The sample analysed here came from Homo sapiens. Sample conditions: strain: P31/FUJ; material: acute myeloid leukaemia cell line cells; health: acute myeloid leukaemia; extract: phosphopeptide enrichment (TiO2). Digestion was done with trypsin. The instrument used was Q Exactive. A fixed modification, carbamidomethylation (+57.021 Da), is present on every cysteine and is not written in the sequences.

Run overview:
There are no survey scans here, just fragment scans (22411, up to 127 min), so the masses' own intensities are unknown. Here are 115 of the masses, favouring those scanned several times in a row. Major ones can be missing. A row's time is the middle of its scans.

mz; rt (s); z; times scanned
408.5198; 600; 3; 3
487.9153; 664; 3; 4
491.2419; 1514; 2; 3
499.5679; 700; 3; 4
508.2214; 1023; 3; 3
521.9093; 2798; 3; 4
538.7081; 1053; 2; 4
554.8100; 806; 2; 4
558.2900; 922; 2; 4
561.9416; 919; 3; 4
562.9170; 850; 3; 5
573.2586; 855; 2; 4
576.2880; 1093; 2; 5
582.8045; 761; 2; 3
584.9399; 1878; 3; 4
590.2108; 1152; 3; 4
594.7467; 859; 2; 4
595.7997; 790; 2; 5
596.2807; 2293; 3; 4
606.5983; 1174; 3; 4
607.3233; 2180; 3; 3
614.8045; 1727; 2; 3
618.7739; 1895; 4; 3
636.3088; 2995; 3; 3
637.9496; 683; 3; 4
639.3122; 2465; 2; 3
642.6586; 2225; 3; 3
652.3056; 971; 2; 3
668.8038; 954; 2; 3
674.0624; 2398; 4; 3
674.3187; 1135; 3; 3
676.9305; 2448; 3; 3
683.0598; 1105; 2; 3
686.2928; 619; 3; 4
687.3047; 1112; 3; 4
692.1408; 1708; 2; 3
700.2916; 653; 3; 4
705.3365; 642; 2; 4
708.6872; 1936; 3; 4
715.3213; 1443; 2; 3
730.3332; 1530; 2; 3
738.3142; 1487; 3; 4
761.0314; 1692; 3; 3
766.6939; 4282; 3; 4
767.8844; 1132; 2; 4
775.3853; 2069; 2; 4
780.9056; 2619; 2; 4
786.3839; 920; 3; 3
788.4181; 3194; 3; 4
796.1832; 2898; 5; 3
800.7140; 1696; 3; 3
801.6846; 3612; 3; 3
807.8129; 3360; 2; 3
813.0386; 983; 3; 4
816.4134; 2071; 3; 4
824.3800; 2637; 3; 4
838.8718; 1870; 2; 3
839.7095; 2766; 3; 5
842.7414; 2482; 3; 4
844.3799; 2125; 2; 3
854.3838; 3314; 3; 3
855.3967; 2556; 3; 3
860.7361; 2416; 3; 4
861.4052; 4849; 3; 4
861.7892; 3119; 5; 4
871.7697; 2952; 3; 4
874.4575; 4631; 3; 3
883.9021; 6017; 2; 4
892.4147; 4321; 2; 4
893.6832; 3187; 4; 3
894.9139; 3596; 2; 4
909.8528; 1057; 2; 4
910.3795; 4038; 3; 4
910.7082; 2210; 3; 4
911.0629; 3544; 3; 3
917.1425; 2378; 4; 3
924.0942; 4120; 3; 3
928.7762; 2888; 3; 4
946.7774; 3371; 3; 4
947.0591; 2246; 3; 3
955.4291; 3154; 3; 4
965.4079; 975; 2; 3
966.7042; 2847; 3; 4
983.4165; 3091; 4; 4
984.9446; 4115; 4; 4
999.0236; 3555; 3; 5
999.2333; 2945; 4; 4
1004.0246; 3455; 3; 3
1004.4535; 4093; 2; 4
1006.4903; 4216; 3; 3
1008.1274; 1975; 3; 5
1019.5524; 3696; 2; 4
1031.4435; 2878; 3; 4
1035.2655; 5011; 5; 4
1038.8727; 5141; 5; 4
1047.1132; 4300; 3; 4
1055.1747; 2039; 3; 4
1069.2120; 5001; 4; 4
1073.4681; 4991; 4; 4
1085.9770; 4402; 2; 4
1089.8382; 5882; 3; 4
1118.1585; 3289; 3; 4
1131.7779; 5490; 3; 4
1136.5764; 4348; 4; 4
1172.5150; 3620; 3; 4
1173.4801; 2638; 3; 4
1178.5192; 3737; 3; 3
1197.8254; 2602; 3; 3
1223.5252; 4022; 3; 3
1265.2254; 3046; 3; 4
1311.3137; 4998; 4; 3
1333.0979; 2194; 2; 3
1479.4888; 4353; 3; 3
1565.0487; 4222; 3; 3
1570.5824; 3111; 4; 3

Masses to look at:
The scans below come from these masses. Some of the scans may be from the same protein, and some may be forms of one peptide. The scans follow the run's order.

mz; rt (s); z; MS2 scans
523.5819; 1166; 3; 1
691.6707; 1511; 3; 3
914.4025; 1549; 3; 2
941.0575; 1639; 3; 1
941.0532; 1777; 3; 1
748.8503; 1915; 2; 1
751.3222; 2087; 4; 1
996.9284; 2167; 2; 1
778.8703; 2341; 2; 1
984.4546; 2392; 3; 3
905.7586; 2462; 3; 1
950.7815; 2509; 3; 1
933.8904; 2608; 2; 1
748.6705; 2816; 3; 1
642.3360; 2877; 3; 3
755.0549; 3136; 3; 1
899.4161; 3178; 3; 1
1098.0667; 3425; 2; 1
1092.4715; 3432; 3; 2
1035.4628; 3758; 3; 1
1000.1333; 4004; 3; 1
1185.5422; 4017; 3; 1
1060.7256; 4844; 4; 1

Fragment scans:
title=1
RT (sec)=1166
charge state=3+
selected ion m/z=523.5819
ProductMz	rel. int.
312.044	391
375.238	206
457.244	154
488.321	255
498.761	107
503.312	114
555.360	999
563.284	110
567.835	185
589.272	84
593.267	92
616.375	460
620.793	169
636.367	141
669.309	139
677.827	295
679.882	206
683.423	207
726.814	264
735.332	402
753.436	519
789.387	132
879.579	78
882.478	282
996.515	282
Marked peaks:
- 375.238: y3
- 488.321: y4
- 498.761: y8++
- 563.284: y9++
- 616.375: y5
- 620.793: y10++
- 669.309: y11-NH3++
- 677.827: y11++
- 726.814: y12-NH3++
- 735.332: y12++
- 753.436: y6
- 882.478: y7
- 996.515: y8
Best match: VDNDENEHQLSLR 0.99
Source protein: Nucleophosmin (NPM1, P06748)

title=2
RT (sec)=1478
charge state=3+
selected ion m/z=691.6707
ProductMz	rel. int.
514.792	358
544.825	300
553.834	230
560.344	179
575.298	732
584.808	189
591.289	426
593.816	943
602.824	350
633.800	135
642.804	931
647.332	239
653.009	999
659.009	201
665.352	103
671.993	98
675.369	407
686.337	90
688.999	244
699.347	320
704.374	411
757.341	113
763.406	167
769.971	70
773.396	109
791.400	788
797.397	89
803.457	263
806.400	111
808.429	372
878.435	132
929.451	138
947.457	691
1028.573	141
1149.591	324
Marked peaks:
- 514.792: y9++
- 560.344: y5
- 591.289: b5
- 659.009: precursor-H3PO4+++
- 675.369: y6
- 704.374: b6
- 757.341: b13++
- 763.406: a7
- 773.396: b7-H2O
- 791.400: b7
- 803.457: y7
- 878.435: b8
- 947.457: b9-H3PO4
- 1028.573: y9
Best match: RYPSSISSS(+79.97)PQKDLTQAK 0.85
Source protein: Ubiquitin-associated protein 2-like (UBAP2L, Q14157)

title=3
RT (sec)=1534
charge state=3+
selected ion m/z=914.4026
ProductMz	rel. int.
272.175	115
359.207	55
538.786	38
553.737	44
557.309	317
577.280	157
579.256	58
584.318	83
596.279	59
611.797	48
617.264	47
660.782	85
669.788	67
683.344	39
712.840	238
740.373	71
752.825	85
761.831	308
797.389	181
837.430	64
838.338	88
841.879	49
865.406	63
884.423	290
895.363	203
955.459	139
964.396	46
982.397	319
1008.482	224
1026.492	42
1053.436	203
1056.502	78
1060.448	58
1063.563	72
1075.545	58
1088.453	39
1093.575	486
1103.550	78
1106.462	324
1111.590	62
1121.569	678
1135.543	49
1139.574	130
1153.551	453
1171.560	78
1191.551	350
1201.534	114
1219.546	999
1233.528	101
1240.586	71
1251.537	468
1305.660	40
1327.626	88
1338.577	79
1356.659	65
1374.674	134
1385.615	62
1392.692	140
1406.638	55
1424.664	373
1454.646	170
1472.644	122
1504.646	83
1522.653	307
Marked peaks:
- 272.175: y2
- 359.207: y3
- 553.737: b11++
- 557.309: y5
- 577.280: y13-H3PO4++
- 584.318: b6
- 617.264: y13-H2O++
- 660.782: y14-H2O++
- 669.788: y14++
- 683.344: y7-H3PO4
- 712.840: y16-H3PO4++
- 740.373: y8-H3PO4
- 752.825: y16-H2O++
- 761.831: y16++
- 797.389: y9-H3PO4
- 837.430: b9-H3PO4
- 838.338: y8
- 884.423: y10-H3PO4
- 895.363: y9
- 955.459: y11-H3PO4
- 964.396: y10-H2O
- 982.397: y10
- 1008.482: b11-H3PO4
- 1053.436: y11
- 1056.502: y12-H3PO4
- 1088.453: b11-H2O
- 1106.462: b11
- 1121.569: b12-H3PO4
- 1153.551: y13-H3PO4
- 1191.551: a12
- 1201.534: b12-H2O
- 1219.546: b12
- 1233.528: y13-H2O
- 1240.586: y14-H3PO4
- 1251.537: y13
- 1305.660: b14-H3PO4
- 1327.626: y15-H3PO4
- 1338.577: y14
- 1385.615: b14-H2O
- 1392.692: b15-H3PO4
- 1424.664: y16-H3PO4
- 1472.644: b15-H2O
- 1504.646: y16-H2O
- 1522.653: y16
Best match: ATASPRPS(+79.97)SGNIPSSPTASGGGS(+79.97)PTSPR 0.35; else ATASPRPSS(+79.97)GNIPSSPTASGGGS(+79.97)PTSPR 0.35; else ATAS(+79.97)PRPSSGNIPSSPTASGGGS(+79.97)PTSPR 0.20
These differ only in where the modification sits.
Source protein: Bridging integrator 2 (BIN2, Q9UBW5)

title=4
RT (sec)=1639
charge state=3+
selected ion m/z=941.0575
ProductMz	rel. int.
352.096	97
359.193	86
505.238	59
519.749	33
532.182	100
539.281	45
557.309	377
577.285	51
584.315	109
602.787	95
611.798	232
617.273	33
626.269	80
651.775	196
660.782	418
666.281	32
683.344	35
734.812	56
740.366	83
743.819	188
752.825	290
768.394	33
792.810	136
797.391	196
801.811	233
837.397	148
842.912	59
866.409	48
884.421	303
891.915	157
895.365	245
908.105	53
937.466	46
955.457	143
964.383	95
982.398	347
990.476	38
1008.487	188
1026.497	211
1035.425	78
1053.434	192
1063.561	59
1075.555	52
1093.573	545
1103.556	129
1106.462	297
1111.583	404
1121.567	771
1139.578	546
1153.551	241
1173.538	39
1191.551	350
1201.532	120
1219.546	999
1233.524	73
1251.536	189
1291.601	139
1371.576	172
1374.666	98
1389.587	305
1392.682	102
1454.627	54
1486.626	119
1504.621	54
Marked peaks:
- 557.309: y5
- 577.285: y13-H3PO4++
- 584.315: b6
- 626.269: y13++
- 660.782: y14-H3PO4++
- 683.344: y7-H3PO4
- 740.366: y8-H3PO4
- 752.825: y16-H3PO4++
- 768.394: b8
- 792.810: y16-H2O++
- 797.391: y9-H3PO4
- 801.811: y16++
- 884.421: y10-H3PO4
- 895.365: y9
- 955.457: y11-H3PO4
- 964.383: y10-H2O
- 982.398: y10
- 1008.487: b11-H3PO4
- 1035.425: y11-H2O
- 1053.434: y11
- 1106.462: b11
- 1121.567: b12-H3PO4
- 1153.551: y13-H3PO4
- 1191.551: a12
- 1201.532: b12-H2O
- 1219.546: b12
- 1233.524: y13-H2O
- 1251.536: y13
Best match: ATASPRPSS(+79.97)GNIPSS(+79.97)PTASGGGS(+79.97)PTSPR 0.85
Source protein: Bridging integrator 2 (BIN2, Q9UBW5)

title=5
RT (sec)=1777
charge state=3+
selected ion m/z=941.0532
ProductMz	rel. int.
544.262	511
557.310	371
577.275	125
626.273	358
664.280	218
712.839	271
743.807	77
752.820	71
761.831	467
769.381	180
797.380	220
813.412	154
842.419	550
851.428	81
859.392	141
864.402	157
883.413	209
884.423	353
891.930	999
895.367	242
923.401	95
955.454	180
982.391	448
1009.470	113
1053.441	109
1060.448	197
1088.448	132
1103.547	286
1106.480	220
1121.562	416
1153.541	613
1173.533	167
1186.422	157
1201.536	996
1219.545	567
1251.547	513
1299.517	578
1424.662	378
The same precursor as scan 4, but 2 min later. A modification may sit on another residue here, which would move the fragments between the two sites. Shared peaks include that scan's y5, y9, y10, y11, y13 and y13++.
Marked peaks:
- 557.310: y5
- 577.275: y13-H3PO4++
- 626.273: y13++
- 664.280: b6
- 712.839: y16-H3PO4++
- 752.820: y16-H2O++
- 761.831: y16++
- 769.381: y17-H3PO4++
- 797.380: y9-H3PO4
- 884.423: y10-H3PO4
- 895.367: y9
- 955.454: y11-H3PO4
- 982.391: y10
- 1053.441: y11
- 1088.448: b11-H3PO4
- 1153.541: y13-H3PO4
- 1186.422: b11
- 1201.536: b12-H3PO4
- 1251.547: y13
- 1299.517: b12
- 1424.662: y16-H3PO4
Best match: ATAS(+79.97)PRPS(+79.97)SGNIPSSPTASGGGS(+79.97)PTSPR 0.60; else AT(+79.97)ASPRPSS(+79.97)GNIPSSPTASGGGS(+79.97)PTSPR 0.10; else AT(+79.97)ASPRPS(+79.97)SGNIPSSPTASGGGS(+79.97)PTSPR 0.10; else AT(+79.97)AS(+79.97)PRPSSGNIPSSPTASGGGS(+79.97)PTSPR 0.05
These differ only in where the modification sits.
Source protein: Bridging integrator 2 (BIN2, Q9UBW5)

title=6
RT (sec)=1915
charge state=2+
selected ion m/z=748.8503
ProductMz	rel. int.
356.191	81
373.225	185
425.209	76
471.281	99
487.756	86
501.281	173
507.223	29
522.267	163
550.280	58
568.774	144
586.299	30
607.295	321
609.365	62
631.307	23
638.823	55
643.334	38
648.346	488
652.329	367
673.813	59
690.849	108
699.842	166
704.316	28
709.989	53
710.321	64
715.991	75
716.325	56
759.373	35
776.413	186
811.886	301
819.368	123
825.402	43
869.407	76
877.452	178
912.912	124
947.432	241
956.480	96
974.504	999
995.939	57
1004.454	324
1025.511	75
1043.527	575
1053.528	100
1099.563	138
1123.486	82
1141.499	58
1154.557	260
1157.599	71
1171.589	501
Marked peaks:
- 356.191: b3
- 373.225: y3
- 425.209: b4-H3PO4
- 487.756: y8++
- 501.281: y4
- 522.267: b5-H3PO4
- 586.299: y10-H3PO4++
- 648.346: y5
- 759.373: y6-NH3
- 776.413: y6
- 877.452: y7
- 956.480: y8-H2O
- 974.504: y8
- 1043.527: y9-H3PO4
- 1123.486: y9-H2O
- 1141.499: y9
- 1171.589: y10-H3PO4
Best match: NLQS(+79.97)PTQFQTPR 0.99
Source protein: Serine/threonine-protein kinase ULK1 (ULK1, O75385)

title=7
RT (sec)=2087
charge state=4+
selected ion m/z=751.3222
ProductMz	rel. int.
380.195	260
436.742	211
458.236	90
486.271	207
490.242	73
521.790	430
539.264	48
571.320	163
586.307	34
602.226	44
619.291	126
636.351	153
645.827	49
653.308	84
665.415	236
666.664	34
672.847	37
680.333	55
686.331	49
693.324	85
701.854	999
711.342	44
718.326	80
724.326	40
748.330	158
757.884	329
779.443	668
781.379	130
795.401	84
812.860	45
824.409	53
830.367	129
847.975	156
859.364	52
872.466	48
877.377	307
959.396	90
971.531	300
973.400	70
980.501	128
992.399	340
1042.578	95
Marked peaks:
- 380.195: b7++
- 436.742: b8++
- 486.271: b9++
- 490.242: y4
- 521.790: b10++
- 571.320: b11++
- 619.291: y5
- 748.330: y6
- 757.884: b14++
- 859.364: y7-H2O
- 872.466: b8
- 877.377: y7
- 971.531: b9
- 992.399: y8
- 1042.578: b10
Best match: VHISGQHLVAVEEDAES(+79.97)EDEEEEDVK 0.90
Source protein: Nucleophosmin (NPM1, P06748)

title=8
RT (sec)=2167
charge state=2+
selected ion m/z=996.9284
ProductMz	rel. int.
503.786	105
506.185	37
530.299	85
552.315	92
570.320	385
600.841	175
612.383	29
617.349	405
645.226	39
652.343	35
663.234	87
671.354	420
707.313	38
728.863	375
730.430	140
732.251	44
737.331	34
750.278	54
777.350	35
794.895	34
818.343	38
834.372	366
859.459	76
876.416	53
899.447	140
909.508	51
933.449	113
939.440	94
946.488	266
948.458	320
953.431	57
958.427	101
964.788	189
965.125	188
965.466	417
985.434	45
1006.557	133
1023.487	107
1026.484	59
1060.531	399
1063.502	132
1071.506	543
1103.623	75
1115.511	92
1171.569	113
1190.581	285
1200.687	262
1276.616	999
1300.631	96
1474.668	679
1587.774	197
Marked peaks:
- 530.299: y4
- 617.349: y5
- 730.430: y6
- 834.372: y14-H2O++
- 859.459: y7
- 946.488: y8
- 953.431: y16++
- 1060.531: y9
- 1171.569: y10-H2O
- 1276.616: y11
- 1474.668: y13-H3PO4
- 1587.774: y14-H3PO4
Best match: SGYIS(+79.97)ESENSEISQQVR 0.98
Source protein: ATPase family AAA domain-containing protein 5 (ATAD5, Q96QE3)

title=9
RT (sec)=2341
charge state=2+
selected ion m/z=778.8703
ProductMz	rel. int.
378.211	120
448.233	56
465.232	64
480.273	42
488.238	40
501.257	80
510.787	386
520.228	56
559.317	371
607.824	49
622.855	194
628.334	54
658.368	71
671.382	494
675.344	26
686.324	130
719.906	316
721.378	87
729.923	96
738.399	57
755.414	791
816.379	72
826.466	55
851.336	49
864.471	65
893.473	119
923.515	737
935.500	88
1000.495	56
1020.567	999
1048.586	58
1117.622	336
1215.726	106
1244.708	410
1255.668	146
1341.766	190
Marked peaks:
- 448.233: y3
- 510.787: y9++
- 559.317: y10++
- 658.368: y5
- 686.324: y12++
- 738.399: y6-NH3
- 755.414: y6
- 826.466: y7
- 923.515: y8
- 1020.567: y9
- 1117.622: y10
Best match: GQSS(+79.97)PPPAPPICLR 0.80; else GQS(+79.97)SPPPAPPICLR 0.20
These differ only in where the modification sits.
Source protein: WD repeat-containing protein 62 (WDR62, O43379)

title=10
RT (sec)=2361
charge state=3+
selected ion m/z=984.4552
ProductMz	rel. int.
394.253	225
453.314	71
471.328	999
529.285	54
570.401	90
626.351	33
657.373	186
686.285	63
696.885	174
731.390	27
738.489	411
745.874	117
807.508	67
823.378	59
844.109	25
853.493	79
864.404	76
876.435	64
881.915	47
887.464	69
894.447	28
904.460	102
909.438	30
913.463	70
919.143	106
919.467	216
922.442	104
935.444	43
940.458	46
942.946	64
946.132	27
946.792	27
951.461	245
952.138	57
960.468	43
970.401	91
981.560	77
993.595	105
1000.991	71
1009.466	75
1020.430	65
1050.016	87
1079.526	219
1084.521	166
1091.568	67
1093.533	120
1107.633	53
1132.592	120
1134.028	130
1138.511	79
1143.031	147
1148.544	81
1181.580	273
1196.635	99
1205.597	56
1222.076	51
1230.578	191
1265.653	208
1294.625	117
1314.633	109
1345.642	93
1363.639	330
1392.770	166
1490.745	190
Marked peaks:
- 471.328: y4
- 570.401: y5
- 657.373: b7-H3PO4
- 696.885: y13-H3PO4++
- 738.489: y7
- 745.874: y13++
- 807.508: y8-H3PO4
- 853.493: b9-H3PO4
- 881.915: b17-H3PO4++
- 887.464: y8-H2O
- 951.461: b9
- 981.560: b10-H3PO4
- 993.595: y9-H3PO4
- 1050.016: y19-H3PO4++
- 1079.526: b10
- 1091.568: y9
- 1107.633: y10-H3PO4
- 1148.544: b11-H2O
- 1196.635: b12-H3PO4
- 1205.597: y10
- 1230.578: y22-H3PO4++
- 1294.625: b12
- 1314.633: y24-H3PO4++
- 1363.639: b13-H3PO4
- 1392.770: y13-H3PO4
- 1490.745: y13
Best match: KPPAPPS(+79.97)PVQSQS(+79.97)PSTNWS(+79.97)PAVPVKK 0.90
Source protein: Serine/arginine repetitive matrix protein 1 (SRRM1, Q8IYB3)

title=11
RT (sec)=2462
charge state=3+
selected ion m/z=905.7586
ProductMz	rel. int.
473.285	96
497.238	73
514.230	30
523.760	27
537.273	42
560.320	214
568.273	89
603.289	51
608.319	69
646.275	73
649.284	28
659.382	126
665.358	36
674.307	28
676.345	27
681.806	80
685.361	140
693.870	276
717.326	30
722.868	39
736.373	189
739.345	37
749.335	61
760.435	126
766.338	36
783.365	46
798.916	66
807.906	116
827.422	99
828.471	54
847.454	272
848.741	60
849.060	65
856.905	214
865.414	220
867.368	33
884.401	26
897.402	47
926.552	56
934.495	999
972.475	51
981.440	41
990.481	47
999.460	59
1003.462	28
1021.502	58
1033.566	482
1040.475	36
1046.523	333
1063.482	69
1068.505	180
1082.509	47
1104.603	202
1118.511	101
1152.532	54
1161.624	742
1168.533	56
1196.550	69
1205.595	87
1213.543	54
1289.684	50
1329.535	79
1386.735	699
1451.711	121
Marked peaks:
- 473.285: y4
- 560.320: y5
- 659.382: y6
- 685.361: y14-NH3++
- 693.870: y14++
- 760.435: y7
- 847.454: y8
- 934.495: y9
- 1033.566: y10
- 1104.603: y11
- 1161.624: y12
- 1289.684: y13
- 1329.535: b13
- 1386.735: y14
Best match: S(+79.97)SSLSAANTSQTNPQGAVSSTVSGLQR 0.30; else SSSLS(+79.97)AANTSQTNPQGAVSSTVSGLQR 0.25; else SSS(+79.97)LSAANTSQTNPQGAVSSTVSGLQR 0.15; else SS(+79.97)SLSAANTSQTNPQGAVSSTVSGLQR 0.10
These differ only in where the modification sits.
Source protein: Rho guanine nucleotide exchange factor 6 (ARHGEF6, Q15052), if the peptide is right

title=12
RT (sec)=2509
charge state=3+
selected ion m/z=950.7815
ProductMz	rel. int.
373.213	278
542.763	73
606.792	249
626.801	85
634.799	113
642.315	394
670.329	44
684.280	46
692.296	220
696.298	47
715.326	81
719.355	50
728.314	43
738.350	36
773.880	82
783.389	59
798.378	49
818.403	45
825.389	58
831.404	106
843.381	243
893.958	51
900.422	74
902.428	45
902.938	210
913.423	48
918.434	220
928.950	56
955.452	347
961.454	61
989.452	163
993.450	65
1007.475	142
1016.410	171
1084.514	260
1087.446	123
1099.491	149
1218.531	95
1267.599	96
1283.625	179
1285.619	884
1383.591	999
Marked peaks:
- 373.213: y3
- 692.296: y13++
- 715.326: b6
- 825.389: b7-H2O
- 831.404: y8-H3PO4
- 843.381: b7
- 918.434: y9-H3PO4
- 989.452: y10-H3PO4
- 1016.410: y9
- 1084.514: b9
- 1087.446: y10
- 1283.625: b11
- 1285.619: y13-H3PO4
- 1383.591: y13
Best match: ISEEQQQLQQALAPAQASSNSST(+79.97)PTR 0.45; else ISEEQQQLQQALAPAQASSNSS(+79.97)TPTR 0.20; else ISEEQQQLQQALAPAQASSNS(+79.97)STPTR 0.15; else ISEEQQQLQQALAPAQASS(+79.97)NSSTPTR 0.05
These differ only in where the modification sits.
Source protein: Isoform 5 of Golgin subfamily A member 4 (GOLGA4, Q13439-5) (or a close relative)

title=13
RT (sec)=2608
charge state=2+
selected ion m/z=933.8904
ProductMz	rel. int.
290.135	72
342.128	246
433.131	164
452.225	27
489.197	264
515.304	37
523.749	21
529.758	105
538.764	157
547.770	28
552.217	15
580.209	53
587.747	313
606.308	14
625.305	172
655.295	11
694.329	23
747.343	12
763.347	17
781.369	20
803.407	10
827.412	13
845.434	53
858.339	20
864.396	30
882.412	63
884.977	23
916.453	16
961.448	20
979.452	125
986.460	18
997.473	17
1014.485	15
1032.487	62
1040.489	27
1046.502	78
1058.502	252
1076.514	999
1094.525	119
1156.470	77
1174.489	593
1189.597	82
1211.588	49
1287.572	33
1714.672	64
Marked peaks:
- 538.764: y10-H3PO4++
- 580.209: b4
- 587.747: y10++
- 625.305: y5
- 694.329: y6-H3PO4
- 882.412: y8-H3PO4
- 979.452: y9-H3PO4
- 1076.514: y10-H3PO4
- 1156.470: y10-H2O
- 1174.489: y10
- 1189.597: y11-H3PO4
- 1287.572: y11
Best match: (+42.01)-TECFLPPTSS(+79.97)PSEHR 0.90; else (+42.01)-TECFLPPTS(+79.97)SPSEHR 0.05
These differ only in where the modification sits.
Source protein: RalA-binding protein 1 (RALBP1, Q15311)

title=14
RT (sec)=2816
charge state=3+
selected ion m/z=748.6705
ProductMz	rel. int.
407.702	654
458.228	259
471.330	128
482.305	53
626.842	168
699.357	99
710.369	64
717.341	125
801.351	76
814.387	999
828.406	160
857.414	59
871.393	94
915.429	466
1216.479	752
Marked peaks:
- 407.702: y6++
- 458.228: y7++
- 717.341: y5
- 801.351: b8
- 814.387: y6
- 915.429: y7
- 1216.479: b12
Best match: DFGSASHVADNDITPY(+79.97)LVSR 0.75; else DFGSASHVADNDITPYLVS(+79.97)R 0.15
These differ only in where the modification sits.
Source protein: Serine/threonine-protein kinase PRP4 homolog (PRP4K, Q13523)

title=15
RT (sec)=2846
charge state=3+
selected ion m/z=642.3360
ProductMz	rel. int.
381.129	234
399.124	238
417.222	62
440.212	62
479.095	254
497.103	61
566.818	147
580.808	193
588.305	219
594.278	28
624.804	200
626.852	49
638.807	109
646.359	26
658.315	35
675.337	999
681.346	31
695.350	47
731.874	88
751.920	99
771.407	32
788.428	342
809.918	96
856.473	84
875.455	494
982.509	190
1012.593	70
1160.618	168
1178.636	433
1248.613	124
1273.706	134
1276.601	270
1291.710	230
Marked peaks: -
Best match: none found

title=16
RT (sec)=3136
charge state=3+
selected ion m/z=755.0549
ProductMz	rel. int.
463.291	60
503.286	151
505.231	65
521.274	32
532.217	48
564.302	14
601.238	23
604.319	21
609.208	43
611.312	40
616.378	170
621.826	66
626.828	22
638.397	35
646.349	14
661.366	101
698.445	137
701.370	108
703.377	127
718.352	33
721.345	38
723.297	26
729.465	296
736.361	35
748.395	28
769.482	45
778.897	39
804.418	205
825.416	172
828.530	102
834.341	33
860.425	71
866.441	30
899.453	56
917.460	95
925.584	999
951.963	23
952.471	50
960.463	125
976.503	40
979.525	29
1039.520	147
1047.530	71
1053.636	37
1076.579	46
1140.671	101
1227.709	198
Marked peaks:
- 463.291: y8++
- 503.286: y4
- 505.231: b5
- 532.217: internal-PGS(+79.97)PL
- 616.378: y5
- 729.465: y6
- 828.530: y7
- 925.584: y8
- 1053.636: y9
- 1140.671: y10
- 1227.709: y11
Best match: FAQSAPGS(+79.97)PLSSQPVLITVQR 0.80; else FAQS(+79.97)APGSPLSSQPVLITVQR 0.10
These differ only in where the modification sits.
Source protein: Forkhead box protein K2 (FOXK2, Q01167)

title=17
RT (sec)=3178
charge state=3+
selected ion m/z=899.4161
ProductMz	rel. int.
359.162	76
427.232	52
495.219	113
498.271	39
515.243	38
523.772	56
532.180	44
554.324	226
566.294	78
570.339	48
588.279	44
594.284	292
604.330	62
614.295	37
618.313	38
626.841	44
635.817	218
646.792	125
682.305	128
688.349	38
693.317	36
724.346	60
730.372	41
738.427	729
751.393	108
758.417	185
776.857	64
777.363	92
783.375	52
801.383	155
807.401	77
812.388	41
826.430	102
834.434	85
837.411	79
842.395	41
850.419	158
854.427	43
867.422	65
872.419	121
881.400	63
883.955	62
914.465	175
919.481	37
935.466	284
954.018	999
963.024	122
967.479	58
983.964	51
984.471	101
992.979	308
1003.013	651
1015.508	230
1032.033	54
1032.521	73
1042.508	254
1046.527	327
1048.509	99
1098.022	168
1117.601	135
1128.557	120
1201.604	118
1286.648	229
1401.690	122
Marked peaks:
- 515.243: b5
- 604.330: y5
- 751.393: y6
- 807.401: y14-NH3++
- 850.419: y15-H3PO4++
- 914.465: y7
- 935.466: y17-H3PO4++
- 984.471: y17++
- 992.979: y18-H3PO4++
- 1015.508: y8
- 1042.508: y19-H3PO4++
- 1286.648: y11
- 1401.690: y12
Best match: GVTQEVDGLS(+79.97)QTDGTLTYFDKVDK 0.60; else GVTQEVDGLSQT(+79.97)DGTLTYFDKVDK 0.30
These differ only in where the modification sits.
Source protein: Phospholipid-transporting ATPase IG (ATP11C, Q8NB49)

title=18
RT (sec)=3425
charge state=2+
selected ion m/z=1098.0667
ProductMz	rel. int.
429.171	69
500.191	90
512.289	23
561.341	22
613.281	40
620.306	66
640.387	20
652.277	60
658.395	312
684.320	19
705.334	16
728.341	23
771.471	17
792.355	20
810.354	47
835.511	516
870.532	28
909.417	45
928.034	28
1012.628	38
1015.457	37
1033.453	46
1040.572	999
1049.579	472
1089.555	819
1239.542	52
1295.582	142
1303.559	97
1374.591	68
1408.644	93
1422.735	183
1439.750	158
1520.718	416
Marked peaks:
- 512.289: internal-PPGFI
- 561.341: y5
- 658.395: y6
- 771.471: y7
- 835.511: y16++
- 1089.555: precursor-NH3++
- 1239.542: b11-NH3
- 1439.750: b14-H3PO4
- 1520.718: b14-NH3
Best match: QDDS(+79.97)PPRPIIGPALPPGFIK 0.60
Source protein: GPALPP motifs-containing protein 1 (GPALPP1, Q8IXQ4), if the peptide is right

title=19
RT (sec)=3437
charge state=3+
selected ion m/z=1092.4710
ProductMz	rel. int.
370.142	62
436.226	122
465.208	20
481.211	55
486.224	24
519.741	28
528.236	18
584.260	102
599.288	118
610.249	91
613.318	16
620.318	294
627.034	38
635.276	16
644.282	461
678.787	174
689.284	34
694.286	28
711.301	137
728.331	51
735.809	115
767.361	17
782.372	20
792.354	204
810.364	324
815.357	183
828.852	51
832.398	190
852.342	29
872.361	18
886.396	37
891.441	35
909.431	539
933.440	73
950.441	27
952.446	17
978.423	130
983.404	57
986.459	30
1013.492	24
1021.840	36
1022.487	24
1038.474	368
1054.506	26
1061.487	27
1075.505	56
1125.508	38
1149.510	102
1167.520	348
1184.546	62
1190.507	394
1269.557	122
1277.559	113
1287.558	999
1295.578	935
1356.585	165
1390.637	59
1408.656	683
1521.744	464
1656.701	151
Marked peaks:
- 436.226: y4
- 481.211: b4
- 486.224: internal-VEEQ
- 519.741: b9++
- 584.260: b10++
- 599.288: y5
- 610.249: b5
- 635.276: y11-H2O++
- 644.282: y11++
- 678.787: y12-H3PO4++
- 711.301: b6
- 728.331: y6
- 735.809: y13-H3PO4++
- 782.372: a7
- 792.354: b7-H2O
- 810.364: b7
- 815.357: y7
- 828.852: y15-H3PO4++
- 909.431: b8
- 978.423: y8
- 1038.474: b9
- 1167.520: b10
- 1184.546: y21-H3PO4++
- 1190.507: y10
- 1269.557: y11-H2O
- 1277.559: b11-H2O
- 1287.558: y11
- 1295.578: b11
- 1356.585: y12-H3PO4
- 1390.637: b12-H2O
- 1408.656: b12
- 1521.744: b13
- 1656.701: y15-H3PO4
Best match: DIDHETVVEEQIIGENS(+79.97)PPDYSEYMTGK 0.99
Source protein: Transcriptional repressor protein YY1 (YY1, P25490)

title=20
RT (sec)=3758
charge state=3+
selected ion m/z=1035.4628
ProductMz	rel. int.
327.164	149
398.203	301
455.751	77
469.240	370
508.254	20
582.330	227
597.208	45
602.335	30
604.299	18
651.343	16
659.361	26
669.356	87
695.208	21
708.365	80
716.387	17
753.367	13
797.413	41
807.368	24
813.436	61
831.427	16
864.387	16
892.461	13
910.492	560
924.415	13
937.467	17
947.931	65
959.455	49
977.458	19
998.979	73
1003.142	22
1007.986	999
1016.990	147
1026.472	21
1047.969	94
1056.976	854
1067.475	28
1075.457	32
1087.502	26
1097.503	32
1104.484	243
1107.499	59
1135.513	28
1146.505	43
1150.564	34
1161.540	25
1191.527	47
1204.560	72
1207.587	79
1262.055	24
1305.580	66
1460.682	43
Marked peaks:
- 455.751: y9++
- 602.335: y5
- 604.299: y14-H3PO4++
- 659.361: y6
- 716.387: y7
- 813.436: y8
- 910.492: y9
- 1047.969: y26-NH3++
- 1135.513: y28++
- 1150.564: y13-H3PO4
- 1191.527: y12
- 1207.587: y14-H3PO4
- 1305.580: y14
Best match: AAAAAALS(+79.97)GAGTPPAGGGAGGGGAGGGGS(+79.97)PPGGWAVAR 0.35; else AAAAAALSGAGT(+79.97)PPAGGGAGGGGAGGGGS(+79.97)PPGGWAVAR 0.20
These differ only in where the modification sits.
Source protein: Forkhead box protein K2 (FOXK2, Q01167), if the peptide is right

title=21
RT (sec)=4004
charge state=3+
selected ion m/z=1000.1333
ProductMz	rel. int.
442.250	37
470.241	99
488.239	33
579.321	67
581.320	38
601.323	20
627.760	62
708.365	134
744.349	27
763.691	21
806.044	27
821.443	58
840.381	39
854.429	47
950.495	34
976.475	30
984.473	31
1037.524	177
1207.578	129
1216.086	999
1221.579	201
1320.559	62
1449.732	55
Marked peaks:
- 442.250: a4
- 470.241: b4
- 579.321: y4
- 708.365: y5
- 821.443: y6
- 950.495: y7
- 1037.524: y8
- 1216.086: y22-H3PO4++
- 1221.579: y10-H3PO4
Best match: ICPVPPVSTVTGDENIS(+79.97)DSEIEQYLR 0.65; else ICPVPPVS(+79.97)TVTGDENISDSEIEQYLR 0.10; else ICPVPPVST(+79.97)VTGDENISDSEIEQYLR 0.05
These differ only in where the modification sits.
Source protein: Transcription factor IIIB 50 kDa subunit (BRF2, Q9HAW0)

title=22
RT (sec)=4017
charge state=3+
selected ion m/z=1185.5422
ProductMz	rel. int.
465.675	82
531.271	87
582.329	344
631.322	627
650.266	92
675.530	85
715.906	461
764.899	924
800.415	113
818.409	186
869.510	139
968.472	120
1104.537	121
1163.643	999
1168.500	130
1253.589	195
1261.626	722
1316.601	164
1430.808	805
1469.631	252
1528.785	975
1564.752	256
Marked peaks:
- 582.329: y10-H3PO4++
- 631.322: y10++
- 715.906: y13-H3PO4++
- 764.899: y13++
- 800.415: y14++
- 869.510: y7
- 1163.643: y10-H3PO4
- 1261.626: y10
- 1430.808: y13-H3PO4
- 1528.785: y13
Best match: SGEVDATS(+79.97)DQEESVAWALAPAVPQS(+79.97)PLKNELR 0.20; else SGEVDATSDQEES(+79.97)VAWALAPAVPQS(+79.97)PLKNELR 0.15; else S(+79.97)GEVDATSDQEESVAWALAPAVPQS(+79.97)PLKNELR 0.15; else SGEVDAT(+79.97)SDQEESVAWALAPAVPQS(+79.97)PLKNELR 0.10
These differ only in where the modification sits.
Source protein: Holliday junction recognition protein (HJURP, Q8NCD3), if the peptide is right

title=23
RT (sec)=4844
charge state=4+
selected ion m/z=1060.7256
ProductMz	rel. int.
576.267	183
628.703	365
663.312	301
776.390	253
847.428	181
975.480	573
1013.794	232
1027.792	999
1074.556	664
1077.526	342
Marked peaks:
- 576.267: y5
- 663.312: y6
- 776.390: y7
- 847.428: y8
- 975.480: y9
- 1074.556: y10
- 1077.526: y19-NH3++
Best match: AASEQQADTSGGDS(+79.97)PKDESKPPFS(+79.97)YAQLIVQAISSAQDR 0.10; else AASEQQADTSGGDS(+79.97)PKDES(+79.97)KPPFSYAQLIVQAISSAQDR 0.05; else AASEQQADTS(+79.97)GGDS(+79.97)PKDESKPPFSYAQLIVQAISSAQDR 0.05; else AAS(+79.97)EQQADTSGGDS(+79.97)PKDESKPPFSYAQLIVQAISSAQDR 0.05
These differ only in where the modification sits.
Source protein: Forkhead box protein K1 (FOXK1, P85037), if the peptide is right

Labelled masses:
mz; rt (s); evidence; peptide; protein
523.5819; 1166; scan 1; VDNDENEHQLSLR; NPM1
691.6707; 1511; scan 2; RYPSSISSS(+79.97)PQKDLTQAK; UBAP2L
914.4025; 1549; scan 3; ATASPRPS(+79.97)SGNIPSSPTASGGGS(+79.97)PTSPR (site uncertain); BIN2
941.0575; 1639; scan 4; ATASPRPSS(+79.97)GNIPSS(+79.97)PTASGGGS(+79.97)PTSPR; BIN2
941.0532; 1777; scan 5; ATAS(+79.97)PRPS(+79.97)SGNIPSSPTASGGGS(+79.97)PTSPR (site uncertain); BIN2
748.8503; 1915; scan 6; NLQS(+79.97)PTQFQTPR; ULK1
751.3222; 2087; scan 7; VHISGQHLVAVEEDAES(+79.97)EDEEEEDVK; NPM1
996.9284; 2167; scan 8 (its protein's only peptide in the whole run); SGYIS(+79.97)ESENSEISQQVR; ATAD5 (rests on one peptide)
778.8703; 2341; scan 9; GQSS(+79.97)PPPAPPICLR (site uncertain); WDR62
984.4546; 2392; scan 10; KPPAPPS(+79.97)PVQSQS(+79.97)PSTNWS(+79.97)PAVPVKK; SRRM1
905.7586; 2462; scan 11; S(+79.97)SSLSAANTSQTNPQGAVSSTVSGLQR (only a guess); ARHGEF6, if the peptide is right
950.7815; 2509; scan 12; ISEEQQQLQQALAPAQASSNSST(+79.97)PTR (site uncertain); GOLGA4 (or a close relative)
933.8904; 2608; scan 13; (+42.01)-TECFLPPTSS(+79.97)PSEHR (site uncertain); RALBP1
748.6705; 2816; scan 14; DFGSASHVADNDITPY(+79.97)LVSR (site uncertain); PRP4K
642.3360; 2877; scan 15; no label; -
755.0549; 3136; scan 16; FAQSAPGS(+79.97)PLSSQPVLITVQR (site uncertain); FOXK2
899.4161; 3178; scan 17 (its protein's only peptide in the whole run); GVTQEVDGLS(+79.97)QTDGTLTYFDKVDK (site uncertain); ATP11C (rests on one peptide)
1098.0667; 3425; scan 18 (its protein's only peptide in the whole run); QDDS(+79.97)PPRPIIGPALPPGFIK (uncertain); GPALPP1, if the peptide is right (rests on one peptide)
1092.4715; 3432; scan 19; DIDHETVVEEQIIGENS(+79.97)PPDYSEYMTGK; YY1
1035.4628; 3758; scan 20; AAAAAALS(+79.97)GAGTPPAGGGAGGGGAGGGGS(+79.97)PPGGWAVAR (only a guess); FOXK2, if the peptide is right
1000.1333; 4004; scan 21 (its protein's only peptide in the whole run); ICPVPPVSTVTGDENIS(+79.97)DSEIEQYLR (site uncertain); BRF2 (rests on one peptide)
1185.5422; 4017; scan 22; SGEVDATS(+79.97)DQEESVAWALAPAVPQS(+79.97)PLKNELR (only a guess); HJURP, if the peptide is right
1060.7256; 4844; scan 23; AASEQQADTSGGDS(+79.97)PKDESKPPFS(+79.97)YAQLIVQAISSAQDR (only a guess); FOXK1, if the peptide is right

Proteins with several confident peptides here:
- Scans 1 and 7: 2 peptides of Nucleophosmin (NPM1, P06748). These scans cover residues 33-45 and 109-134 of its 294 residues.